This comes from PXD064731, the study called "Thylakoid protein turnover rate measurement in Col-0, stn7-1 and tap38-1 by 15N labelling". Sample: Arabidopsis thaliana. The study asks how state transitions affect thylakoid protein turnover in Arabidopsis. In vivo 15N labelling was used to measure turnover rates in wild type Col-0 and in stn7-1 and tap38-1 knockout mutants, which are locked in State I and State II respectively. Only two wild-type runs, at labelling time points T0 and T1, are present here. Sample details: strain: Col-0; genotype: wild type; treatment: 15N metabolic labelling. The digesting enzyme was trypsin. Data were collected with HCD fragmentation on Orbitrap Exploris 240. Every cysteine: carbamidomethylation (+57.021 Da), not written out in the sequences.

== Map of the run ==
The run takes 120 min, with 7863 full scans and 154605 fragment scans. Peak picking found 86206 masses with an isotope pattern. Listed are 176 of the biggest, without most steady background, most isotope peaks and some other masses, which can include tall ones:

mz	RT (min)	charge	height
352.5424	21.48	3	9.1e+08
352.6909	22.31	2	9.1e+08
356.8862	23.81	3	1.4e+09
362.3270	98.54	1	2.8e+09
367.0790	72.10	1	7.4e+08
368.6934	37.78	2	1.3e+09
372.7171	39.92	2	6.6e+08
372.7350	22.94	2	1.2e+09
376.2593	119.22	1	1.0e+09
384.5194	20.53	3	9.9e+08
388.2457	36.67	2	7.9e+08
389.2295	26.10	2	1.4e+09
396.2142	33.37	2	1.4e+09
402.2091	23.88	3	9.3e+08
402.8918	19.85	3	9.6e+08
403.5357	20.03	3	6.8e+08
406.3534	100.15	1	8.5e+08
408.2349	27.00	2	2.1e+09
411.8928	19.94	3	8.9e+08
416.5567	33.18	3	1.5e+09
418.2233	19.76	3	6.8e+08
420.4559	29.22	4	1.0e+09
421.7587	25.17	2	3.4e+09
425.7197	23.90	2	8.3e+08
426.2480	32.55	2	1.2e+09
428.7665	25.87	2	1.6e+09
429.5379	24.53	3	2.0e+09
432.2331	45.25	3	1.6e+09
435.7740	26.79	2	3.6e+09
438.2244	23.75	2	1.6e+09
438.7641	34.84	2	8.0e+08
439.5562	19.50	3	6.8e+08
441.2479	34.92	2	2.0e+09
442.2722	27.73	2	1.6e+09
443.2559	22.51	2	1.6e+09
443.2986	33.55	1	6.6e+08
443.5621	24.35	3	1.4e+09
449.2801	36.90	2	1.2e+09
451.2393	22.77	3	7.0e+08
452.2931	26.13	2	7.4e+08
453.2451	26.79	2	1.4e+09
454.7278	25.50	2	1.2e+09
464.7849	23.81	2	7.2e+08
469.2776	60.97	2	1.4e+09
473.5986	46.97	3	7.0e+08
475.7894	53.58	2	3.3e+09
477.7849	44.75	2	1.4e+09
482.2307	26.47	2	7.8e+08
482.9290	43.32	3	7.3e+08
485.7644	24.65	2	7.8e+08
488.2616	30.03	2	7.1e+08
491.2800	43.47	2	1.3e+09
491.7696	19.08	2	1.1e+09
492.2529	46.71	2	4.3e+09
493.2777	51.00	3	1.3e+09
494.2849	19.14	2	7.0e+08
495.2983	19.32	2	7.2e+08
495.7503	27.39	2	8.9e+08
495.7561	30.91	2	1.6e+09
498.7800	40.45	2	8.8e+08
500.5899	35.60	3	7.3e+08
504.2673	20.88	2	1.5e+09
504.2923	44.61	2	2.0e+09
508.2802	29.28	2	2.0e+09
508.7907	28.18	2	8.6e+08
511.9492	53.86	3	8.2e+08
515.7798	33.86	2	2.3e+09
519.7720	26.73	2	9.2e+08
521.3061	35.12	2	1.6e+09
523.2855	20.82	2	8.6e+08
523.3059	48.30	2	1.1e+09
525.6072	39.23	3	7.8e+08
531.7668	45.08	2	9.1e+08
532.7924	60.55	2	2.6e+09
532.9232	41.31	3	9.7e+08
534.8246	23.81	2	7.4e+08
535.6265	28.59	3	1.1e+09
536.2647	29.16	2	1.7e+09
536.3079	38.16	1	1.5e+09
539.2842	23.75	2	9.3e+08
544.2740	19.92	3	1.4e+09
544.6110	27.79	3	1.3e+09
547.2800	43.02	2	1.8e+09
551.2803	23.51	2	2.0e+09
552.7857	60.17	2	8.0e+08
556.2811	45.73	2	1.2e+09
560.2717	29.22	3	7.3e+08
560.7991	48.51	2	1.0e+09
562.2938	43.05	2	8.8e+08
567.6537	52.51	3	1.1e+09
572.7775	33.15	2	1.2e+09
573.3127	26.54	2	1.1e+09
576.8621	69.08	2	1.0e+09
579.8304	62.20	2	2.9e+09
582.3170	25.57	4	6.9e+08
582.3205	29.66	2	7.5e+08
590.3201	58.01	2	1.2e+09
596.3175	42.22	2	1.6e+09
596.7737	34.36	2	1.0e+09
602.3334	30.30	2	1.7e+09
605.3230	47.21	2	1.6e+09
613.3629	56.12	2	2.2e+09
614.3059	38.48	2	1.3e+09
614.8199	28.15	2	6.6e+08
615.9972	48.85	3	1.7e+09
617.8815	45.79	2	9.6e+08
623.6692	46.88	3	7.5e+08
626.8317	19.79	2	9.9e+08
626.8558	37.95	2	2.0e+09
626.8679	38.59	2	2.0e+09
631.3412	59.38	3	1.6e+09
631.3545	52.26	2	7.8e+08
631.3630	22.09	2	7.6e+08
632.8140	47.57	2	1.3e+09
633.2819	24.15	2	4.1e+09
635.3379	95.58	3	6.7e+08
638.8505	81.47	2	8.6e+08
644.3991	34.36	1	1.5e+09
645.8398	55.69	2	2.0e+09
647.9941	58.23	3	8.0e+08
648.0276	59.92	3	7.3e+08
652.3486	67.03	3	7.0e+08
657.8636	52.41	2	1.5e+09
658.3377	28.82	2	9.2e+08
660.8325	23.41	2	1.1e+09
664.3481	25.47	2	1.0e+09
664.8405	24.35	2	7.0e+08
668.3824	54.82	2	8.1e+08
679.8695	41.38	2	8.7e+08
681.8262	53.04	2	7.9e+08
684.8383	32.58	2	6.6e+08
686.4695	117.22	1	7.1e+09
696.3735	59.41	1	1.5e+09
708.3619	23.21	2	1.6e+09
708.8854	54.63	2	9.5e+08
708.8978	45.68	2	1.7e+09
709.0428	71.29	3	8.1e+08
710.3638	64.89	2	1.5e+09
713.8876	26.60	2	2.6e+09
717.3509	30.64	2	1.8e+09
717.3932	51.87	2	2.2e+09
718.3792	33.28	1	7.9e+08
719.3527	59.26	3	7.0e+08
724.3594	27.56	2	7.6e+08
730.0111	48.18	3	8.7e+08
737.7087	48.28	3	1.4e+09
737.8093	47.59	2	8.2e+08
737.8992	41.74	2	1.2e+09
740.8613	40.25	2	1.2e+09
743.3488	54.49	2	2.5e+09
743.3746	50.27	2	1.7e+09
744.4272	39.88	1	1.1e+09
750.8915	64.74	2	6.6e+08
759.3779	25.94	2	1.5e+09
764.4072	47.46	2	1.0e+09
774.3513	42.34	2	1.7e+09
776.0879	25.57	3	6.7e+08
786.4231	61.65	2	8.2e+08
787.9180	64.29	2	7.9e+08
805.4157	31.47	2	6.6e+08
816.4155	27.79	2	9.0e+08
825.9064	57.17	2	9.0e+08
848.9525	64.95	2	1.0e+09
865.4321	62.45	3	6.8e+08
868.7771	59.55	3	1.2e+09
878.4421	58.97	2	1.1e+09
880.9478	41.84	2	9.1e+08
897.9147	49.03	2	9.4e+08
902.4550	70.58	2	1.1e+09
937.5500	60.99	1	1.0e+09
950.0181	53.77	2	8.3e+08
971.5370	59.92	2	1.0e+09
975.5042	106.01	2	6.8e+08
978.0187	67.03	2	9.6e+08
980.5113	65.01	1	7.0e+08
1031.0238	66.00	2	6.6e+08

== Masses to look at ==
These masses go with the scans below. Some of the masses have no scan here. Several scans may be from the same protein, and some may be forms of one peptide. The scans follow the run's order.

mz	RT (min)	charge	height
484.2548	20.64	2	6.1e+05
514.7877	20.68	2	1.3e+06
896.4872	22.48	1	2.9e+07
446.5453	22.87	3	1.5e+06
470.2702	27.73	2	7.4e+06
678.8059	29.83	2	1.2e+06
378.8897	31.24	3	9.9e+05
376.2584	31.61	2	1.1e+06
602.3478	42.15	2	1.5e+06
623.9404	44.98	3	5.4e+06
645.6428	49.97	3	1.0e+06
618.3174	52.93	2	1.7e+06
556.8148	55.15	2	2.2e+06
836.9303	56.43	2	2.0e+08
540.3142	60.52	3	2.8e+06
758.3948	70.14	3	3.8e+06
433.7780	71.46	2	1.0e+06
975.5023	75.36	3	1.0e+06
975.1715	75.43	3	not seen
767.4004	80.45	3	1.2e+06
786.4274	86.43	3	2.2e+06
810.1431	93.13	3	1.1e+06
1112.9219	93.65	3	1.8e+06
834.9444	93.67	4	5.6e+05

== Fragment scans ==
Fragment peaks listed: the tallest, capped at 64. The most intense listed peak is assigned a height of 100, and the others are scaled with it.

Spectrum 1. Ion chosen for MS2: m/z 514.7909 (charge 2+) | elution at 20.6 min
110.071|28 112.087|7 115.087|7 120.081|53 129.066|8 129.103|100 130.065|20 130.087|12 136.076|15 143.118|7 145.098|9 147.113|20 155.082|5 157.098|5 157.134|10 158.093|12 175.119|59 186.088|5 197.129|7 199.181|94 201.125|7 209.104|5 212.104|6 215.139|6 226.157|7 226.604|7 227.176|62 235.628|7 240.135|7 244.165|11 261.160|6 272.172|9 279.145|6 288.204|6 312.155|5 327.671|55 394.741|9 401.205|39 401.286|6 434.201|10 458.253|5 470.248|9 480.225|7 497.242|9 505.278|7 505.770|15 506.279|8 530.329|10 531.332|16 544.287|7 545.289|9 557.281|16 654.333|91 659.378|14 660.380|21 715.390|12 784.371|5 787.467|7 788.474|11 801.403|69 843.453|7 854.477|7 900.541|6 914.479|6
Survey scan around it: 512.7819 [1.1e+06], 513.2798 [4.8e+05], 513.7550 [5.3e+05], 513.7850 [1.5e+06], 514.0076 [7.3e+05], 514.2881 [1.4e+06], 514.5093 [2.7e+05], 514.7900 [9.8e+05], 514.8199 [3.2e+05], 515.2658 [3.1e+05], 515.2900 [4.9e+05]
Match: IIFPSHASR picked at isotope +1, probability 0.99
Source protein: Cell division topological specificity factor homolog, chloroplastic (MINE1, Q9C4Z7)
Assigned peaks:
mz,ion
110.071,Imm-H
112.087,Imm-R-NH3
120.081,Imm-F
158.093,y1-NH3
175.119,y1
199.181,a2
209.104,internal HA
227.176,b2
235.628,y4++
261.160,internal IF
279.145,y5++
327.671,y6++
401.205,y7++
470.248,y4
480.225,internal PSHAS
557.281,y5
654.333,y6
784.371,y7-NH3
801.403,y7
914.479,y8

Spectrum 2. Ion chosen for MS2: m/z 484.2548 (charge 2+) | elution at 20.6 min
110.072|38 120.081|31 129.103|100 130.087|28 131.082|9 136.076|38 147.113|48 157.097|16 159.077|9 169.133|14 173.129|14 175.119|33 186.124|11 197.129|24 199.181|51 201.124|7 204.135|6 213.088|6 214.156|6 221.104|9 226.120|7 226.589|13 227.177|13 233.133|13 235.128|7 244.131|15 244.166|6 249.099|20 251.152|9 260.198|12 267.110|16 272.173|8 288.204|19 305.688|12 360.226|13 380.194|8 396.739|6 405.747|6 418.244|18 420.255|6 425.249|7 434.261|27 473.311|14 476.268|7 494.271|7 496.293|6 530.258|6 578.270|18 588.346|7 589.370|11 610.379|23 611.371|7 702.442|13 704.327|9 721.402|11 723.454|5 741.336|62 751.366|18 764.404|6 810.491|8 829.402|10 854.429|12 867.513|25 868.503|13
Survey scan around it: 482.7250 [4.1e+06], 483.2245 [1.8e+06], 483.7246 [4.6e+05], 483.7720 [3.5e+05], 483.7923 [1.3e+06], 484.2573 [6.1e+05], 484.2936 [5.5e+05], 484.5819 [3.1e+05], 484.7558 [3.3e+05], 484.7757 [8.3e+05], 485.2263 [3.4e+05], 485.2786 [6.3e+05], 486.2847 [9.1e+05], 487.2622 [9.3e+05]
Match: IIYCATAR, probability 0.80
Source protein: Protein HIGH CHLOROPHYLL FLUORESCENCE PHENOTYPE 173, chloroplastic (HCF173, Q8W4D6), if the peptide is right
Assigned peaks:
mz,ion
136.076,Imm-Y
175.119,y1
199.181,a2
227.177,b2
418.244,y4
578.270,y5
741.336,y6
854.429,y7
Likely interfering peptide: VGSLHIGGVK, charge 2, m/z 483.79; its peaks: y1 147.113, b2 157.097, b3 244.131, y4 360.226, y5 473.311, b5 494.271, b8 721.402, y7 723.454, y8 810.491, y9 867.513

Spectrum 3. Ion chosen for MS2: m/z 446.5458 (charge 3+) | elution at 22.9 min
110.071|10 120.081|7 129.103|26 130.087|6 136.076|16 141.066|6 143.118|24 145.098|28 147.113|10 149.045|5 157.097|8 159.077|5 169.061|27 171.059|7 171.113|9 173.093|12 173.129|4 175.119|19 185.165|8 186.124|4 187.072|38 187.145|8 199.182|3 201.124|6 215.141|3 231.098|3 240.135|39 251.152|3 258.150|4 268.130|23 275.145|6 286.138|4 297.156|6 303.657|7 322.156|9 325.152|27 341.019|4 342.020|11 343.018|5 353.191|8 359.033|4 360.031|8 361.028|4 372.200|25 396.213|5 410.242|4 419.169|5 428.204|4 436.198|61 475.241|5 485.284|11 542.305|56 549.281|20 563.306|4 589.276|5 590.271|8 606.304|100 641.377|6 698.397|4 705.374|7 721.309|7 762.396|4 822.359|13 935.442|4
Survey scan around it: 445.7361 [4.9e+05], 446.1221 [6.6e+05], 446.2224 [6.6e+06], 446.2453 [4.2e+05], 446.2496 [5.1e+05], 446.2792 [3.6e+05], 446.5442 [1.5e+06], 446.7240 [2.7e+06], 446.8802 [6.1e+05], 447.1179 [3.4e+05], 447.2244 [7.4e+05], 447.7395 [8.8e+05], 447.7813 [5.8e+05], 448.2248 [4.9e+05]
Match: TAETLTMDYHR, probability 0.90
Source protein: UDP-glucuronic acid decarboxylase 2 (UXS2, Q9LZI2) (or a close relative)
Assigned peaks:
mz,ion
110.071,Imm-H
136.076,Imm-Y
145.098,a2
173.093,b2
175.119,y1
475.241,y3
590.271,y4
721.309,y5
822.359,y6
935.442,y7
Likely interfering peptide: EGVGLNM[+15.9949]R, charge 2, m/z 446.22; its peaks: b2 187.072, b3 286.138, y2 322.156, y3 436.198, y4 549.281, y5 606.304, y6 705.374, y7 762.396

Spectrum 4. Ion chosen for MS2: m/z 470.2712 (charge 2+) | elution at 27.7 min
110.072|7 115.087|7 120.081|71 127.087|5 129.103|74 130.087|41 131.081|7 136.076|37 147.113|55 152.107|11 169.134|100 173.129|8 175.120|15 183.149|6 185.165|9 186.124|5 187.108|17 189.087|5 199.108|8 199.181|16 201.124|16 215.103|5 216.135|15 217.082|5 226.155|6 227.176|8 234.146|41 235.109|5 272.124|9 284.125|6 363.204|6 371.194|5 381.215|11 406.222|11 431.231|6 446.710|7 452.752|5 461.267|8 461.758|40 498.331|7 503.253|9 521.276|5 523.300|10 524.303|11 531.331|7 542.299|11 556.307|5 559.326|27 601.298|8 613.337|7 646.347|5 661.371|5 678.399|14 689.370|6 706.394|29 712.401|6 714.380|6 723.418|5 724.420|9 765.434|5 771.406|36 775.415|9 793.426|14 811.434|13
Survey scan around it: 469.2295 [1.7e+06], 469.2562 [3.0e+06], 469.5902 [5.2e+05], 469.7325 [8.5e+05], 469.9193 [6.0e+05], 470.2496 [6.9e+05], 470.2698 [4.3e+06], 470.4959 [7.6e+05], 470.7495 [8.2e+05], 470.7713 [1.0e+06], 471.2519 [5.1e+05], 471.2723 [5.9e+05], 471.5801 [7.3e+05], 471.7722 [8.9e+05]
Match: KPLGFYSK, probability 0.85; or KPLGYFSK, probability 0.15
Source protein: Small nuclear ribonucleoprotein E (PCP, A8MRL6)
Assigned peaks, taking the likeliest candidate:
mz,ion
120.081,Imm-F
129.103,y1-H2O
130.087,y1-NH3
136.076,Imm-Y
147.113,y1
216.135,y2-H2O
226.155,b2
234.146,y2
406.222,y7++
461.267,p-H2O++
461.758,p-NH3++
601.298,y5
678.399,a6
689.370,b6-NH3
706.394,b6
714.380,y6
765.434,a7
775.415,b7-H2O
793.426,b7
811.434,y7

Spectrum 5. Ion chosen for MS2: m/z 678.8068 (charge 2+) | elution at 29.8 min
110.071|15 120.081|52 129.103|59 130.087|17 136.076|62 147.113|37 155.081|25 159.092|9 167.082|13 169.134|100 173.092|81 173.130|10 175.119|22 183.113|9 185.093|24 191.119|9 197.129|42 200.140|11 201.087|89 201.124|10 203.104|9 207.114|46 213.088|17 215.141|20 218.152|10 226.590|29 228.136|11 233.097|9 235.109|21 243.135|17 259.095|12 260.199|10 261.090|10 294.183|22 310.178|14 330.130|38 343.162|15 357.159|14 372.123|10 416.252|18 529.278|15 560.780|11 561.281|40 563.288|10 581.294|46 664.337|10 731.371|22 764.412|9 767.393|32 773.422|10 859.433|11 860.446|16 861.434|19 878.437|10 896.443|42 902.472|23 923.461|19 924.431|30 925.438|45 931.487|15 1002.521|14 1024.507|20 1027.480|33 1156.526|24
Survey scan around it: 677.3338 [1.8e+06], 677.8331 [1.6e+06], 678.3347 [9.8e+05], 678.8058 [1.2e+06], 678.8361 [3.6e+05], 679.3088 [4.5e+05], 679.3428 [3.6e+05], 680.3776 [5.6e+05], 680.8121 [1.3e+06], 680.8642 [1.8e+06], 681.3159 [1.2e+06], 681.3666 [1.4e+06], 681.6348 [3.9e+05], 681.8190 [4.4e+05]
Match: AEEMESVGTEFK, probability 0.99
Source protein: At4g12320 (CYP706A6, Q66GJ1)
Assigned peaks:
mz,ion
120.081,Imm-F
129.103,y1-H2O
130.087,y1-NH3
147.113,y1
173.092,a2
201.087,b2
294.183,y2
330.130,b3
563.288,y5-H2O
581.294,y5
767.393,y7
878.437,y8-H2O
896.443,y8
1027.480,y9
1156.526,y10

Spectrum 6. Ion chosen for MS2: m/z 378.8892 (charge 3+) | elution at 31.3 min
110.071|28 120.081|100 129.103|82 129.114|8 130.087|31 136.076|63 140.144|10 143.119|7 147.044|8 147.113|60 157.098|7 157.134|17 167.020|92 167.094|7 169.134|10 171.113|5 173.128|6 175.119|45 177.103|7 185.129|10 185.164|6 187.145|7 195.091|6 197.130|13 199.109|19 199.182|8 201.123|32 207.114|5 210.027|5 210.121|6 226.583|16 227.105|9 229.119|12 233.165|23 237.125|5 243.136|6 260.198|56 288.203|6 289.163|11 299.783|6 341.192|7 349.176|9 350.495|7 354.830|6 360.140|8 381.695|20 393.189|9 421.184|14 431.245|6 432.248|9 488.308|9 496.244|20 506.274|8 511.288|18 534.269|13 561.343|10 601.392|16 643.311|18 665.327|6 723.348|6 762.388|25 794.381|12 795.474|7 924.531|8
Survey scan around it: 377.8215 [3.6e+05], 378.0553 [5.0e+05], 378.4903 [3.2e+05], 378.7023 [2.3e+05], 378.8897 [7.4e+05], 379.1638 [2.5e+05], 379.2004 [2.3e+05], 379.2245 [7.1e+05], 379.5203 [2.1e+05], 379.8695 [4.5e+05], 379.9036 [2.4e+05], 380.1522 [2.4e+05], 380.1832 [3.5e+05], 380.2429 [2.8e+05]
Match: IPEGHILDLK, probability 0.99
Source protein: At4g12320 (CYP706A6, Q66GJ1)
Assigned peaks:
mz,ion
110.071,Imm-H
129.103,y1-H2O
130.087,y1-NH3
147.113,y1
260.198,y2
341.192,y9+++
421.184,internal PEGH
488.308,y4
506.274,a5
511.288,y9++
534.269,b5
601.392,y5
795.474,y7

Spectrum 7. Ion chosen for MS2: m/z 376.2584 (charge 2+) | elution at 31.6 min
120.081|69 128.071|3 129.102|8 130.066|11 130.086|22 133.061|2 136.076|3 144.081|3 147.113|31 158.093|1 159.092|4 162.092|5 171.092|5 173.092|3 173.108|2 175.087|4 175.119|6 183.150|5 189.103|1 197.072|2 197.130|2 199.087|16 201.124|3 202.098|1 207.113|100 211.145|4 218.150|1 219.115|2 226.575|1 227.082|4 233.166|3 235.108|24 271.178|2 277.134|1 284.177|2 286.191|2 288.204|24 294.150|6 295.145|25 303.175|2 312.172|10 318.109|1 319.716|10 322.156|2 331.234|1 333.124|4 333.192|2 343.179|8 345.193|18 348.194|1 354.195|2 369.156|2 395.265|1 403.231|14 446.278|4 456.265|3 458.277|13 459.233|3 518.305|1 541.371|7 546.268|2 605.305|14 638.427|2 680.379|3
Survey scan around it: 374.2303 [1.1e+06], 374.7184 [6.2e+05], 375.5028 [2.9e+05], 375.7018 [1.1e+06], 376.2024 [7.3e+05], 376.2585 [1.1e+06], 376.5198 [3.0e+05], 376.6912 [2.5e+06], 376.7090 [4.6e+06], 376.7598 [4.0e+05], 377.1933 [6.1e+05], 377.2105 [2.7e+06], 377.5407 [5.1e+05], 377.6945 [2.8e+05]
Match: LPPLLAK, probability 0.65
Assigned peaks:
mz,ion
129.102,y1-H2O
130.086,y1-NH3
147.113,y1
183.150,a2
201.124,y2-NH3
211.145,b2
218.150,y2
319.716,y6++
331.234,y3
541.371,y5
638.427,y6

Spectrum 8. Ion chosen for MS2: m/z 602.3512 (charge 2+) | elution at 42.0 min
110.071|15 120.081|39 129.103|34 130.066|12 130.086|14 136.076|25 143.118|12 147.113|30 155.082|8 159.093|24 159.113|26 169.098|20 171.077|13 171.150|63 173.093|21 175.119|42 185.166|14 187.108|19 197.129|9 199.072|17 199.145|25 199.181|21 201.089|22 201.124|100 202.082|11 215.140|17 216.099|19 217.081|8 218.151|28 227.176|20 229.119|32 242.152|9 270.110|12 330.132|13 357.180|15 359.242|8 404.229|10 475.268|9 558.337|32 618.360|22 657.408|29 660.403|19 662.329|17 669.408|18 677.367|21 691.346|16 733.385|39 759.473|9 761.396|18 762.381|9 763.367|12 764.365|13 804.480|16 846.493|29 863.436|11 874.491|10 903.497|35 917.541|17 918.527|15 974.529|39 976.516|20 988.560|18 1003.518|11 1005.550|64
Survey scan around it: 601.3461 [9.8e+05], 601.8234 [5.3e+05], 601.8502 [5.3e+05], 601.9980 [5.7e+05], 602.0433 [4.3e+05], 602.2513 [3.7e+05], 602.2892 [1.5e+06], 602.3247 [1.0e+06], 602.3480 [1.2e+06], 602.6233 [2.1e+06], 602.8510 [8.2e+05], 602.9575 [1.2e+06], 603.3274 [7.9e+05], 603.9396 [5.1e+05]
Match: VVSNFVAQALR, probability 0.99
Source protein: UDP-glucuronic acid decarboxylase 2 (UXS2, Q9LZI2) (or a close relative)
Assigned peaks:
mz,ion
120.081,Imm-F
171.150,a2
175.119,y1
199.145,b2
359.242,y3
558.337,y5
657.408,y6
804.480,y7
918.527,y8
1005.550,y9
Likely interfering peptide: DIAGLDSSVVAR, charge 2, m/z 601.82; its peaks: b2 229.119, b4 357.180, y6 618.360, y7 733.385, y9 903.497, y10 974.529

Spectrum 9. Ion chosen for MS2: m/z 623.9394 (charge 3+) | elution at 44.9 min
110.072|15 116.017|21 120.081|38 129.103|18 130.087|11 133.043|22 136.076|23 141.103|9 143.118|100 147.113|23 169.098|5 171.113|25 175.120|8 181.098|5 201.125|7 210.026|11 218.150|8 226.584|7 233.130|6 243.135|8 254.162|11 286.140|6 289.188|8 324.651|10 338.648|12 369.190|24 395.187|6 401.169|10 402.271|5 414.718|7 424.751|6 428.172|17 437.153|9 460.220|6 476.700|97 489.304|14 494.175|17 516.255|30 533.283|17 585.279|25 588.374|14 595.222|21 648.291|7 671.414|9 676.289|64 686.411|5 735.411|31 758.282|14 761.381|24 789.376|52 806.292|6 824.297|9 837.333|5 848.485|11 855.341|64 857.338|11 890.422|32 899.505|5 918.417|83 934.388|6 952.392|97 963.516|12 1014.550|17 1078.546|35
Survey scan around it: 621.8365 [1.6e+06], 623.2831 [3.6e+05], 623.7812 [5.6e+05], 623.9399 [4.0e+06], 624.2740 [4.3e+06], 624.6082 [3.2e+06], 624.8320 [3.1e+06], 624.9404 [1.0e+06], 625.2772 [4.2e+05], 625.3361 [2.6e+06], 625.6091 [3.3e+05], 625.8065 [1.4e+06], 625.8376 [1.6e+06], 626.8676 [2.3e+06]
Match: SASEEDAGSDDLESSEIK picked at isotope +1, probability 0.30
Assigned peaks:
mz,ion
129.103,y1-H2O
130.087,y1-NH3
147.113,y1
Likely interfering peptide: GIDDIM[+15.9949]VSLAAK, charge 2, m/z 624.83; its peaks: b2 171.113, y2 218.150, b3 286.140, y3 289.188, b4 401.169, y4 402.271, y5 489.304, y6 588.374, y7 735.411, y9 963.516, y10 1078.546

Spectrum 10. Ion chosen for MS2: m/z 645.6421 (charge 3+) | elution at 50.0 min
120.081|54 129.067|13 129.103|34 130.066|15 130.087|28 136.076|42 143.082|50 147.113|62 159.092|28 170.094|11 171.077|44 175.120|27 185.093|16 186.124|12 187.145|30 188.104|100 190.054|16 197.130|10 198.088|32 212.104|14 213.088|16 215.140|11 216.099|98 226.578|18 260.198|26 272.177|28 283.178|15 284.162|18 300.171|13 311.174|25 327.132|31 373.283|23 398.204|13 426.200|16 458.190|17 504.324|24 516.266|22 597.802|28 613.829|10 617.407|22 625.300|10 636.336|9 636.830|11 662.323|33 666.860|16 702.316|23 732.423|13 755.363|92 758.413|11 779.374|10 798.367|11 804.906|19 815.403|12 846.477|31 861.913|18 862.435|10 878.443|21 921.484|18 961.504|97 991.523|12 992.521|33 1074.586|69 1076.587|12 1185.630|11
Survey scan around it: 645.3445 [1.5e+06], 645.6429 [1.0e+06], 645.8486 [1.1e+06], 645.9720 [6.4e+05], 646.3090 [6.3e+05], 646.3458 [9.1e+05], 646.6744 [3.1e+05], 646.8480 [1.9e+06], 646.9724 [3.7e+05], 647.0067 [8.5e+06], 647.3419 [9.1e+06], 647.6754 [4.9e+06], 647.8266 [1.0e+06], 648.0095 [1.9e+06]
Match: DPNVWEYPTEFRPER, probability 0.99
Source protein: At4g12320 (CYP706A6, Q66GJ1)
Assigned peaks:
mz,ion
120.081,Imm-F
136.076,Imm-Y
159.092,Imm-W
175.120,y1
185.093,a2
213.088,b2
311.174,internal PNV
327.132,b3
398.204,a4
426.200,b4
516.266,y8++
597.802,y9++
662.323,y10++
755.363,y11++
861.913,y13++

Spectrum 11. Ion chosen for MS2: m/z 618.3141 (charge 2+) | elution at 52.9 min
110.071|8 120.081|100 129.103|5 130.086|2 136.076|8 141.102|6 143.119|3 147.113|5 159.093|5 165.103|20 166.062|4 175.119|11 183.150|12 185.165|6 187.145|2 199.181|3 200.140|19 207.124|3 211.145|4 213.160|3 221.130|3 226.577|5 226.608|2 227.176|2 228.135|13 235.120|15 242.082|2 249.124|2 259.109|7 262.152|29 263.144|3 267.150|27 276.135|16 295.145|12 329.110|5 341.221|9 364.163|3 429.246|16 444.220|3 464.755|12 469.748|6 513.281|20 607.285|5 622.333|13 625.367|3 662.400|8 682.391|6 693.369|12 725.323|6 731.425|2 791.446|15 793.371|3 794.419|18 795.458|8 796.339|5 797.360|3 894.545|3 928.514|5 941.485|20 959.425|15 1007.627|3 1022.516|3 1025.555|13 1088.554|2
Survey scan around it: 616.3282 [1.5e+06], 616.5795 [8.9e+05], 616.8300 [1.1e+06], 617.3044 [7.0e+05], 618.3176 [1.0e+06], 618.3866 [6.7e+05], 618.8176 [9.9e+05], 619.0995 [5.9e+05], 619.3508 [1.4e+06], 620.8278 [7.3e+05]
Match: FFFTAGGGIYR, probability 0.99
Source protein: Uncharacterized protein (At5g62140, A0A654GDA3)
Assigned peaks:
mz,ion
120.081,Imm-F
136.076,Imm-Y
175.119,y1
267.150,a2
295.145,b2
622.333,y6
693.369,y7
794.419,y8
941.485,y9
1088.554,y10
Likely interfering peptide: NILVIGPVPGQK, charge 2, m/z 617.88; its peaks: y1 147.113, b2 228.135, b3 341.221, y4 429.246, y6 625.367, y7 682.391, y9 894.545, y10 1007.627

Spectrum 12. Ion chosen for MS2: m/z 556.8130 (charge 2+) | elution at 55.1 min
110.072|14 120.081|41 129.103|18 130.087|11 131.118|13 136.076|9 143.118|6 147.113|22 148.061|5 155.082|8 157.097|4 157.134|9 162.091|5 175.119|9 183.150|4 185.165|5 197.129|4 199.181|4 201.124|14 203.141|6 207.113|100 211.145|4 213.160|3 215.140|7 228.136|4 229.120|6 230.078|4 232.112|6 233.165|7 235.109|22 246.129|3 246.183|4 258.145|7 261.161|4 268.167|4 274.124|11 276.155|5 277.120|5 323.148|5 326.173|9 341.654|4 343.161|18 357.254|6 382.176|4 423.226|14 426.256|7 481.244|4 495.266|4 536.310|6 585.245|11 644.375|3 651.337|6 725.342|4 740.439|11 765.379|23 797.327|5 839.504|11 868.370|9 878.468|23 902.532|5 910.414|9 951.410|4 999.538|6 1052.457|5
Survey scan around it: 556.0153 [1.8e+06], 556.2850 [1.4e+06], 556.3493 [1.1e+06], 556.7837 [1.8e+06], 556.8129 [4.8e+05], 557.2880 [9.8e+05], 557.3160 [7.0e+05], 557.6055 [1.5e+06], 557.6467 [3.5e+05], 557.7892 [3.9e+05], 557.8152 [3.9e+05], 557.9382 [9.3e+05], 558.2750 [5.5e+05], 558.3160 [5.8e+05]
Match: ICVFYALVK, probability 0.99
Source protein: 6,7-dimethyl-8-ribityllumazine synthase (At3g32930, Q9LHC4)
Assigned peaks:
mz,ion
120.081,Imm-F
129.103,y1-H2O
130.087,y1-NH3
136.076,Imm-Y
147.113,y1
246.129,a2
246.183,y2
274.124,b2
382.176,internal FYA
481.244,internal VFYA
495.266,internal FYAL
740.439,y6
839.504,y7
999.538,y8

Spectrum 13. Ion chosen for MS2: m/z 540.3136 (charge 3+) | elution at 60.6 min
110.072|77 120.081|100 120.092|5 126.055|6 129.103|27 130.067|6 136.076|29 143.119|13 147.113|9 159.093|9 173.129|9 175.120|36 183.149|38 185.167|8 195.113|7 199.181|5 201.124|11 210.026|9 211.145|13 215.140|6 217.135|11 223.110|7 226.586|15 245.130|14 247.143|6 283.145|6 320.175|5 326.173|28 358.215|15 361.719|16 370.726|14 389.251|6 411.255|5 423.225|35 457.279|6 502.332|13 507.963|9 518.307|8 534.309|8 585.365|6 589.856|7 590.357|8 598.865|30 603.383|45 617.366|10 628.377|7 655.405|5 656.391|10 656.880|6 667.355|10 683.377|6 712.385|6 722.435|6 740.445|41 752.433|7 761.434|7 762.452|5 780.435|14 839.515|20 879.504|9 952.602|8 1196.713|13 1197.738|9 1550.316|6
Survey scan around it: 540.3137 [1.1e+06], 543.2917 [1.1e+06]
Match: PPLDPFLVHTLTIR, probability 0.99
Source protein: Protein HIGH CHLOROPHYLL FLUORESCENCE PHENOTYPE 173, chloroplastic (HCF173, Q8W4D6)
Assigned peaks:
mz,ion
110.072,Imm-H
120.081,Imm-F
175.120,y1
183.149,internal PL-CO
195.113,b2
211.145,internal PL
215.140,internal TL
217.135,internal PF-CO
245.130,internal PF
326.173,internal PLD
358.215,internal PFL
361.719,y6-H2O++
370.726,y6++
389.251,y3
411.255,y7-H2O++
423.225,b4
502.332,y4
507.963,y13+++
534.309,p-H2O+++
585.365,y5-H2O
589.856,y10-H2O++
590.357,y10-NH3++
598.865,y10++
603.383,y5
667.355,b6
683.377,internal PLDPFL
722.435,y6-H2O
740.445,y6
752.433,y13-H2O++
761.434,y13++
780.435,b7
839.515,y7
879.504,b8
952.602,y8
1196.713,y10

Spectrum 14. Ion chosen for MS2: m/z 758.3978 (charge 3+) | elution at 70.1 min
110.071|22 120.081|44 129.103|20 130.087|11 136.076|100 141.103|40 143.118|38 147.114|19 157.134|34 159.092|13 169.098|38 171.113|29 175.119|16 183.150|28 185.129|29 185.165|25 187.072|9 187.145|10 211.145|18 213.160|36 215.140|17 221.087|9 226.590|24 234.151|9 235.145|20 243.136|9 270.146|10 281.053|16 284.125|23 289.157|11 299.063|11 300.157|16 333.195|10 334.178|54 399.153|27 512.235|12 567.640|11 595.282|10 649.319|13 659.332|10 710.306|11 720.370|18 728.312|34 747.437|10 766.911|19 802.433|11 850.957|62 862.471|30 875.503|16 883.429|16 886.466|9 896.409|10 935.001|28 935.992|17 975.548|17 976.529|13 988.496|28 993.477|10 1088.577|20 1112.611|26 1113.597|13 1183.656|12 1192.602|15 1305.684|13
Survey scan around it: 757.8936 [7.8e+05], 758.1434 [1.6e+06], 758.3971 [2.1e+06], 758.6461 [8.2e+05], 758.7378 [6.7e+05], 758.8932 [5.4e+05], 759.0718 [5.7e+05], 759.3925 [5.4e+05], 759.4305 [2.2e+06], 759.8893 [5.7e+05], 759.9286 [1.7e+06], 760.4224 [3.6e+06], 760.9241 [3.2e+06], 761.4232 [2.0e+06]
Match: AILPILQAEEDERFVSEWK, probability 0.90
Source protein: NADH dehydrogenase [ubiquinone] 1 alpha subcomplex subunit 13-B (At2g33220, O49313)
Assigned peaks:
mz,ion
120.081,Imm-F
129.103,y1-H2O
130.087,y1-NH3
147.114,y1
157.134,a2
159.092,Imm-W
185.129,b2
333.195,y2
659.332,y16+++
883.429,y14++
988.496,y16++

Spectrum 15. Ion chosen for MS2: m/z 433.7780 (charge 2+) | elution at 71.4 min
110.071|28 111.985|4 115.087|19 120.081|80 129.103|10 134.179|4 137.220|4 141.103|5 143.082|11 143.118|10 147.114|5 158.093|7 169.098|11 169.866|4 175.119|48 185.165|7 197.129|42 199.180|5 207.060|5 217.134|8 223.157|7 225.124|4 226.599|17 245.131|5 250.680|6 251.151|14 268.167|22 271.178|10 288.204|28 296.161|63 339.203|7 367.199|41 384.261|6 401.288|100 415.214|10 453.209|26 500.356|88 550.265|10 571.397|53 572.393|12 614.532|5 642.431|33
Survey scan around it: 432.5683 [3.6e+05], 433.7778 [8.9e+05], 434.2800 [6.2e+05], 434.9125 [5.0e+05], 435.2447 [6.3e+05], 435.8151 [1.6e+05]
Match: [-17.0265]-QLAAVLLR, probability 0.99
Source protein: ARM repeat superfamily protein (IMB4, Q8W498)
Assigned peaks:
mz,ion
115.087,internal AA-CO
143.082,internal AA
158.093,y1-NH3
175.119,y1
197.129,a2
225.124,b2
250.680,y4++
268.167,a3
271.178,y2-NH3
288.204,y2
296.161,b3
339.203,a4
367.199,b4
384.261,y3-NH3
401.288,y3
500.356,y4
571.397,y5
642.431,y6

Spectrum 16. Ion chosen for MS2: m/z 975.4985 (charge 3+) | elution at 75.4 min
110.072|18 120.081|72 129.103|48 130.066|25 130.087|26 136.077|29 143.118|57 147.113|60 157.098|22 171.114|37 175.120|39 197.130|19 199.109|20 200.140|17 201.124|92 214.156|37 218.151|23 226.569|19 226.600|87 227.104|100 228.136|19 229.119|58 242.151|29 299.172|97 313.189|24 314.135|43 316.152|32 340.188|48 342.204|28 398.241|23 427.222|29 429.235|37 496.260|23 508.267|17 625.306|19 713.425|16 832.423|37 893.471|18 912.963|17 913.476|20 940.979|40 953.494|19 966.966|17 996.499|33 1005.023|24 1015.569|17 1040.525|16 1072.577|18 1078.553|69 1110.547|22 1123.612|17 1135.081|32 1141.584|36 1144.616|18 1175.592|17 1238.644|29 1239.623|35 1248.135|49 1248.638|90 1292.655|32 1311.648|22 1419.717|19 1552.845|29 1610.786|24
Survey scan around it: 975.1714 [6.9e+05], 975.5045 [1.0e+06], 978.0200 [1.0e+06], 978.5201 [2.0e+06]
Match: IDISPEIFQGTINQESGKVELEFMAK picked at isotope +1, probability 0.90
Source protein: Uncharacterized protein (At5g62140, A0A654GDA3)
Assigned peaks:
mz,ion
120.081,Imm-F
129.103,y1-H2O
130.087,y1-NH3
147.113,y1
200.140,y2-H2O
201.124,a2
218.151,y2
229.119,b2
314.135,internal SPE
316.152,internal DIS
340.188,internal PEI
342.204,b3
427.222,internal ISPE
429.235,b4
496.260,y4
625.306,y5
940.979,y17++
996.499,y18-NH3++
1005.023,y18++
1078.553,y19++
1135.081,y20++
1141.584,b21-NH3++
1238.644,y11
1239.623,y22-NH3++
1248.135,y22++
1248.638,y22++ 13C

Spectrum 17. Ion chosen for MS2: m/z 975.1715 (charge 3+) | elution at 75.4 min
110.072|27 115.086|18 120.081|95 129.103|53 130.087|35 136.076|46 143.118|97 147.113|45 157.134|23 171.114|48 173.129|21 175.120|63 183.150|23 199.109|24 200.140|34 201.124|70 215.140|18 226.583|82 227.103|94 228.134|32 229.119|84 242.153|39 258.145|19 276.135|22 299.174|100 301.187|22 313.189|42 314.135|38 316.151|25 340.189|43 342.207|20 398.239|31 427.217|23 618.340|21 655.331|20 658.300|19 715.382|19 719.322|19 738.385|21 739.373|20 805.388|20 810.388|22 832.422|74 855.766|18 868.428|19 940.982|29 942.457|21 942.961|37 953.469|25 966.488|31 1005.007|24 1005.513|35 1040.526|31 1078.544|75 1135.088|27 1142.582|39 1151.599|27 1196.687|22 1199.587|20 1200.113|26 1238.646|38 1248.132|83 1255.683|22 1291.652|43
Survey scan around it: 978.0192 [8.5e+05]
Match: IDISPEIFQGTINQESGKVELEFMAK, probability 0.99
Source protein: Uncharacterized protein (At5g62140, A0A654GDA3)
Assigned peaks:
mz,ion
120.081,Imm-F
129.103,y1-H2O
130.087,y1-NH3
147.113,y1
200.140,y2-H2O
201.124,a2
229.119,b2
314.135,internal SPE
316.151,internal DIS
340.189,internal PEI
342.207,b3
427.217,internal ISPE
655.331,b6
738.385,y6
739.373,y13-H2O++
805.388,y14++
940.982,y17++
966.488,y8
1005.007,y18++
1005.513,y18++ 13C
1078.544,y19++
1135.088,y20++
1151.599,y10
1199.587,y21++
1238.646,y11
1248.132,y22++
1291.652,y23++

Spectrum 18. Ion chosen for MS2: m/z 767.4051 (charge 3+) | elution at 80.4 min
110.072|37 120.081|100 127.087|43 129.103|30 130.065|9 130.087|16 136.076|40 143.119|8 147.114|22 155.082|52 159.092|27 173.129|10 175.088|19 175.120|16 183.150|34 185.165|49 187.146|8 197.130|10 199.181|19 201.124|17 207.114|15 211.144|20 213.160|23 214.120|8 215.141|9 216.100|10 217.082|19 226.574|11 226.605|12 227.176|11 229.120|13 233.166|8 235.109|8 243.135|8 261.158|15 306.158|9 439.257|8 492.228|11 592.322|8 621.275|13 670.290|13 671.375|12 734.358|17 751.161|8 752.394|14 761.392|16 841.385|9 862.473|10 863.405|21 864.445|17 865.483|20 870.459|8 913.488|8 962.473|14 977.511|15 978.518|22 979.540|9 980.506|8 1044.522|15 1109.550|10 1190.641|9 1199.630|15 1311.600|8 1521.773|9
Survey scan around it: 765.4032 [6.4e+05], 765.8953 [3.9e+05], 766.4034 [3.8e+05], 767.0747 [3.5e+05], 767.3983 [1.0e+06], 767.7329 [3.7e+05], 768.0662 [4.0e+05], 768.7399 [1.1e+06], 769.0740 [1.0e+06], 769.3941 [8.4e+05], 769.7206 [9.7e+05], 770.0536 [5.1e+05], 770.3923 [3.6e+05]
Match: IVNNIIHALSDFVEIESEEK picked at isotope +1, probability 0.80; or IVN[+0.9840]NIIHALSDFVEIESEEK, probability 0.05
Source protein: Cell division topological specificity factor homolog, chloroplastic (MINE1, Q9C4Z7)
Assigned peaks, taking the likeliest candidate:
mz,ion
110.072,Imm-H
120.081,Imm-F
129.103,y1-H2O
130.087,y1-NH3
147.114,y1
185.165,a2
213.160,b2
492.228,y4
621.275,y5
734.358,y6
761.392,p-NH3+++
863.405,y7
864.445,y15-H2O++
962.473,y8
1109.550,y9
1190.641,b11
1311.600,y11

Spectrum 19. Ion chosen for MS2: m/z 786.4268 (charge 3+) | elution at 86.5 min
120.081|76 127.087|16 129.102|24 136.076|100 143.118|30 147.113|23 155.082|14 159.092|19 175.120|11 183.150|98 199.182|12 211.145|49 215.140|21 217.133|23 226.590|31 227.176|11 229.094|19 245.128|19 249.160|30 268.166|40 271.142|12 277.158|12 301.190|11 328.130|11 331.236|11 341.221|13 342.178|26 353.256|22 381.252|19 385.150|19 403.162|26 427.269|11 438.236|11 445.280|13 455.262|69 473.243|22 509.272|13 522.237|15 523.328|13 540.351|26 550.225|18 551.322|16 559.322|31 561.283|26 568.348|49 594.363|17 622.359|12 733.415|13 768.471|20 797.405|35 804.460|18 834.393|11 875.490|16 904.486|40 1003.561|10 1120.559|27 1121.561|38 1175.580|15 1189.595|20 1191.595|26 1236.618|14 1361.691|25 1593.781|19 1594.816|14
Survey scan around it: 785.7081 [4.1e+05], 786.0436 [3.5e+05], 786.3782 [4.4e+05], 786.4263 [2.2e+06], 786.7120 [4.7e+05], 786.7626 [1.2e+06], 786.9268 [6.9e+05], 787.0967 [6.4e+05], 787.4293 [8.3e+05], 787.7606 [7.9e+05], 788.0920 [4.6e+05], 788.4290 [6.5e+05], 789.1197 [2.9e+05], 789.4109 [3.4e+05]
Match: GLPIVGNLPFLDPDLHTYFTK, probability 0.90
Source protein: At4g12320 (CYP706A6, Q66GJ1)
Assigned peaks:
mz,ion
120.081,Imm-F
129.102,y1-H2O
136.076,Imm-Y
143.118,a2
147.113,y1
268.166,b3
271.142,internal VGN
353.256,a4
381.252,b4
473.243,internal PFLD
561.283,y9++
594.363,internal PIVGNL
797.405,y13++
1121.561,y9
1593.781,y13

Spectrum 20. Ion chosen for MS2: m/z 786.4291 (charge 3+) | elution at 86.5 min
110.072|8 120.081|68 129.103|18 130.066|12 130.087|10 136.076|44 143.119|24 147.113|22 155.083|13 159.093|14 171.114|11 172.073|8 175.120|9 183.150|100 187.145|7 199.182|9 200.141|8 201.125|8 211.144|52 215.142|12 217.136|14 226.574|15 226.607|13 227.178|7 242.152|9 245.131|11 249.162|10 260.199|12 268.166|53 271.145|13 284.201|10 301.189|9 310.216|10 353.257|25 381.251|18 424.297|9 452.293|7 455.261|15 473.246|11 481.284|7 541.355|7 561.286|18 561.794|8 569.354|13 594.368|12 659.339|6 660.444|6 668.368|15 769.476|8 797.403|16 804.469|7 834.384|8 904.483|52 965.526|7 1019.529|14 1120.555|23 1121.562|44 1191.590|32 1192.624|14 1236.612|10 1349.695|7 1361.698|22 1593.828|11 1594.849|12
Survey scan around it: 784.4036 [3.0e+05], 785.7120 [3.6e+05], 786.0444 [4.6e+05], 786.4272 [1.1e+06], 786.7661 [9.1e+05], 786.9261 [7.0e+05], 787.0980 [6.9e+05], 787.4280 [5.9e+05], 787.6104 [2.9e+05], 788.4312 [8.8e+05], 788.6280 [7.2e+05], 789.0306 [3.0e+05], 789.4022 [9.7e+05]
The same precursor as scan 19 and at about the same time. Recurring here: scan 19's b3, b4, y1, y9, y9++ and y13++.
Match: GLPIVGNLPFLDPDLHTYFTK, probability 0.90
Source protein: At4g12320 (CYP706A6, Q66GJ1)
Assigned peaks:
mz,ion
110.072,Imm-H
120.081,Imm-F
129.103,y1-H2O
130.087,y1-NH3
136.076,Imm-Y
143.119,a2
147.113,y1
171.114,b2
268.166,b3
310.216,internal PIV
353.257,a4
381.251,b4
561.286,y9++
659.339,y5
797.403,y13++
1121.562,y9
1236.612,y10
1349.695,y11

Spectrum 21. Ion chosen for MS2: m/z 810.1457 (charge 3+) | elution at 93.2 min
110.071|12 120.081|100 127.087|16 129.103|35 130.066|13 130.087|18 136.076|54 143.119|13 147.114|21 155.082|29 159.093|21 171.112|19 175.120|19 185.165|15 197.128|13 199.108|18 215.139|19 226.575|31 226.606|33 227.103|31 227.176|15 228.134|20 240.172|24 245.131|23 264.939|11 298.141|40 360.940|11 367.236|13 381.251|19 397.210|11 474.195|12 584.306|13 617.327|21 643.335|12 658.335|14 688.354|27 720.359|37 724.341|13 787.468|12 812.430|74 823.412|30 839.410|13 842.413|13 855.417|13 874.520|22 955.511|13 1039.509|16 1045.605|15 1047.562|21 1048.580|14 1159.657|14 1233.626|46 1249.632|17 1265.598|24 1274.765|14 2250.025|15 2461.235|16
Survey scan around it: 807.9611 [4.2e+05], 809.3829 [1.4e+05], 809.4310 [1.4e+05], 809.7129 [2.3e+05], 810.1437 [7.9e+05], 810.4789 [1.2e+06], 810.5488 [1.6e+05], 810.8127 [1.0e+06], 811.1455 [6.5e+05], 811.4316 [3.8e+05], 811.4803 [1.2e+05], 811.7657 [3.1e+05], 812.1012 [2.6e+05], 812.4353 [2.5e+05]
Match: unassigned

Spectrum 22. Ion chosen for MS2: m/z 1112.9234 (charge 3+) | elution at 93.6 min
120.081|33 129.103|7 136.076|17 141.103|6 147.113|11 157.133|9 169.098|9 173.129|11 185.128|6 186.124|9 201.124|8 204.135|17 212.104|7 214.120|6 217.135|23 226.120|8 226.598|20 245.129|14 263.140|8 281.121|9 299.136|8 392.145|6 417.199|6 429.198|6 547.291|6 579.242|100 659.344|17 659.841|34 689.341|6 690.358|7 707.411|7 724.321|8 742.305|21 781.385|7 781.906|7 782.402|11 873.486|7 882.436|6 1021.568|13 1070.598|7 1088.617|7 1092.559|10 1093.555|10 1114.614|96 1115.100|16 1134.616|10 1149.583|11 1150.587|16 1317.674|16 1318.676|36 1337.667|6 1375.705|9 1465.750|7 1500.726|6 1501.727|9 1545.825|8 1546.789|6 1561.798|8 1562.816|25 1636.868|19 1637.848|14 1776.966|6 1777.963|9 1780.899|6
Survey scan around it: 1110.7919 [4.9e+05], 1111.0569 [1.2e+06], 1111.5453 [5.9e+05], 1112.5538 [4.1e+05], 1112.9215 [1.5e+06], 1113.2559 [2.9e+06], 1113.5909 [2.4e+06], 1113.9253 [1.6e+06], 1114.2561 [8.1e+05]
Match: ALFDELPTPHLVVEITPFPAGPLTENDYLK, probability 0.90
Source protein: 6,7-dimethyl-8-ribityllumazine synthase (At3g32930, Q9LHC4)
Assigned peaks:
mz,ion
120.081,Imm-F
129.103,y1-H2O
136.076,Imm-Y
147.113,y1
157.133,a2
185.128,b2
659.344,y12++
689.341,b6
781.385,y6
882.436,y7
1092.559,y9
1093.555,y9 13C
1149.583,y10
1150.587,y10 13C
1317.674,y12
1561.798,b14

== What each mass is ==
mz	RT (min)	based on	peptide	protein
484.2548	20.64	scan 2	IIYCATAR (uncertain)	HCF173, if the peptide is right
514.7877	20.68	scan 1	IIFPSHASR picked at isotope +1	MINE1
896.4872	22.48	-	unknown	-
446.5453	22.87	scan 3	TAETLTMDYHR	UXS2 (or a close relative)
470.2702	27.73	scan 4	KPLGFYSK	PCP
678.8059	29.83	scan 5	AEEMESVGTEFK	CYP706A6
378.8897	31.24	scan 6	IPEGHILDLK	CYP706A6
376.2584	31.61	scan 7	LPPLLAK (uncertain)	-
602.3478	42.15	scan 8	VVSNFVAQALR	UXS2 (or a close relative)
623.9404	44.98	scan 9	SASEEDAGSDDLESSEIK picked at isotope +1 (only a guess)	-
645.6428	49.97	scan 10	DPNVWEYPTEFRPER	CYP706A6
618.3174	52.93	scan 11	FFFTAGGGIYR	Uncharacterized protein (A0A654GDA3)
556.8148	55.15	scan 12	ICVFYALVK	6,7-dimethyl-8-ribityllumazine synthase (Q9LHC4)
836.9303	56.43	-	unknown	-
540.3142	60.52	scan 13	PPLDPFLVHTLTIR	HCF173
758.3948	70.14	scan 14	AILPILQAEEDERFVSEWK	At2g33220
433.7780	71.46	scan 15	[-17.0265]-QLAAVLLR	IMB4
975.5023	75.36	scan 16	IDISPEIFQGTINQESGKVELEFMAK picked at isotope +1	Uncharacterized protein (A0A654GDA3)
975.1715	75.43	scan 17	IDISPEIFQGTINQESGKVELEFMAK	Uncharacterized protein (A0A654GDA3)
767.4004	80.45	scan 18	IVNNIIHALSDFVEIESEEK picked at isotope +1 (uncertain)	MINE1
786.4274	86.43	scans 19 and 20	GLPIVGNLPFLDPDLHTYFTK	CYP706A6
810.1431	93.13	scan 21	unknown	-
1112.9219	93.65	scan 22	ALFDELPTPHLVVEITPFPAGPLTENDYLK	6,7-dimethyl-8-ribityllumazine synthase (Q9LHC4)
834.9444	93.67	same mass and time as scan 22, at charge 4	ALFDELPTPHLVVEITPFPAGPLTENDYLK	6,7-dimethyl-8-ribityllumazine synthase (Q9LHC4)

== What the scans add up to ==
- Scans 1 and 18: 2 peptides of Cell division topological specificity factor homolog, chloroplastic (MINE1, Q9C4Z7). These scans cover residues 111-119 and 150-169 of its 229 residues.
- Scans 3 and 8: 2 peptides of UDP-glucuronic acid decarboxylase 2 (UXS2, Q9LZI2). These scans cover residues 267-277 and 303-313 of its 445 residues. Each could also come from a close relative.
- Scans 5, 6, 10, 19 and 20: 4 peptides of At4g12320 (CYP706A6, Q66GJ1). These scans cover residues 48-68, 204-215, 416-430 and 481-490 of its 518 residues.
- Scans 11, 16 and 17: 2 peptides of Uncharacterized protein (At5g62140, A0A654GDA3). These scans cover residues 131-167 of its 241 residues.
- Scans 12 and 22: 2 peptides of 6,7-dimethyl-8-ribityllumazine synthase (At3g32930, Q9LHC4). These scans cover residues 75-83 and 206-235 of its 249 residues.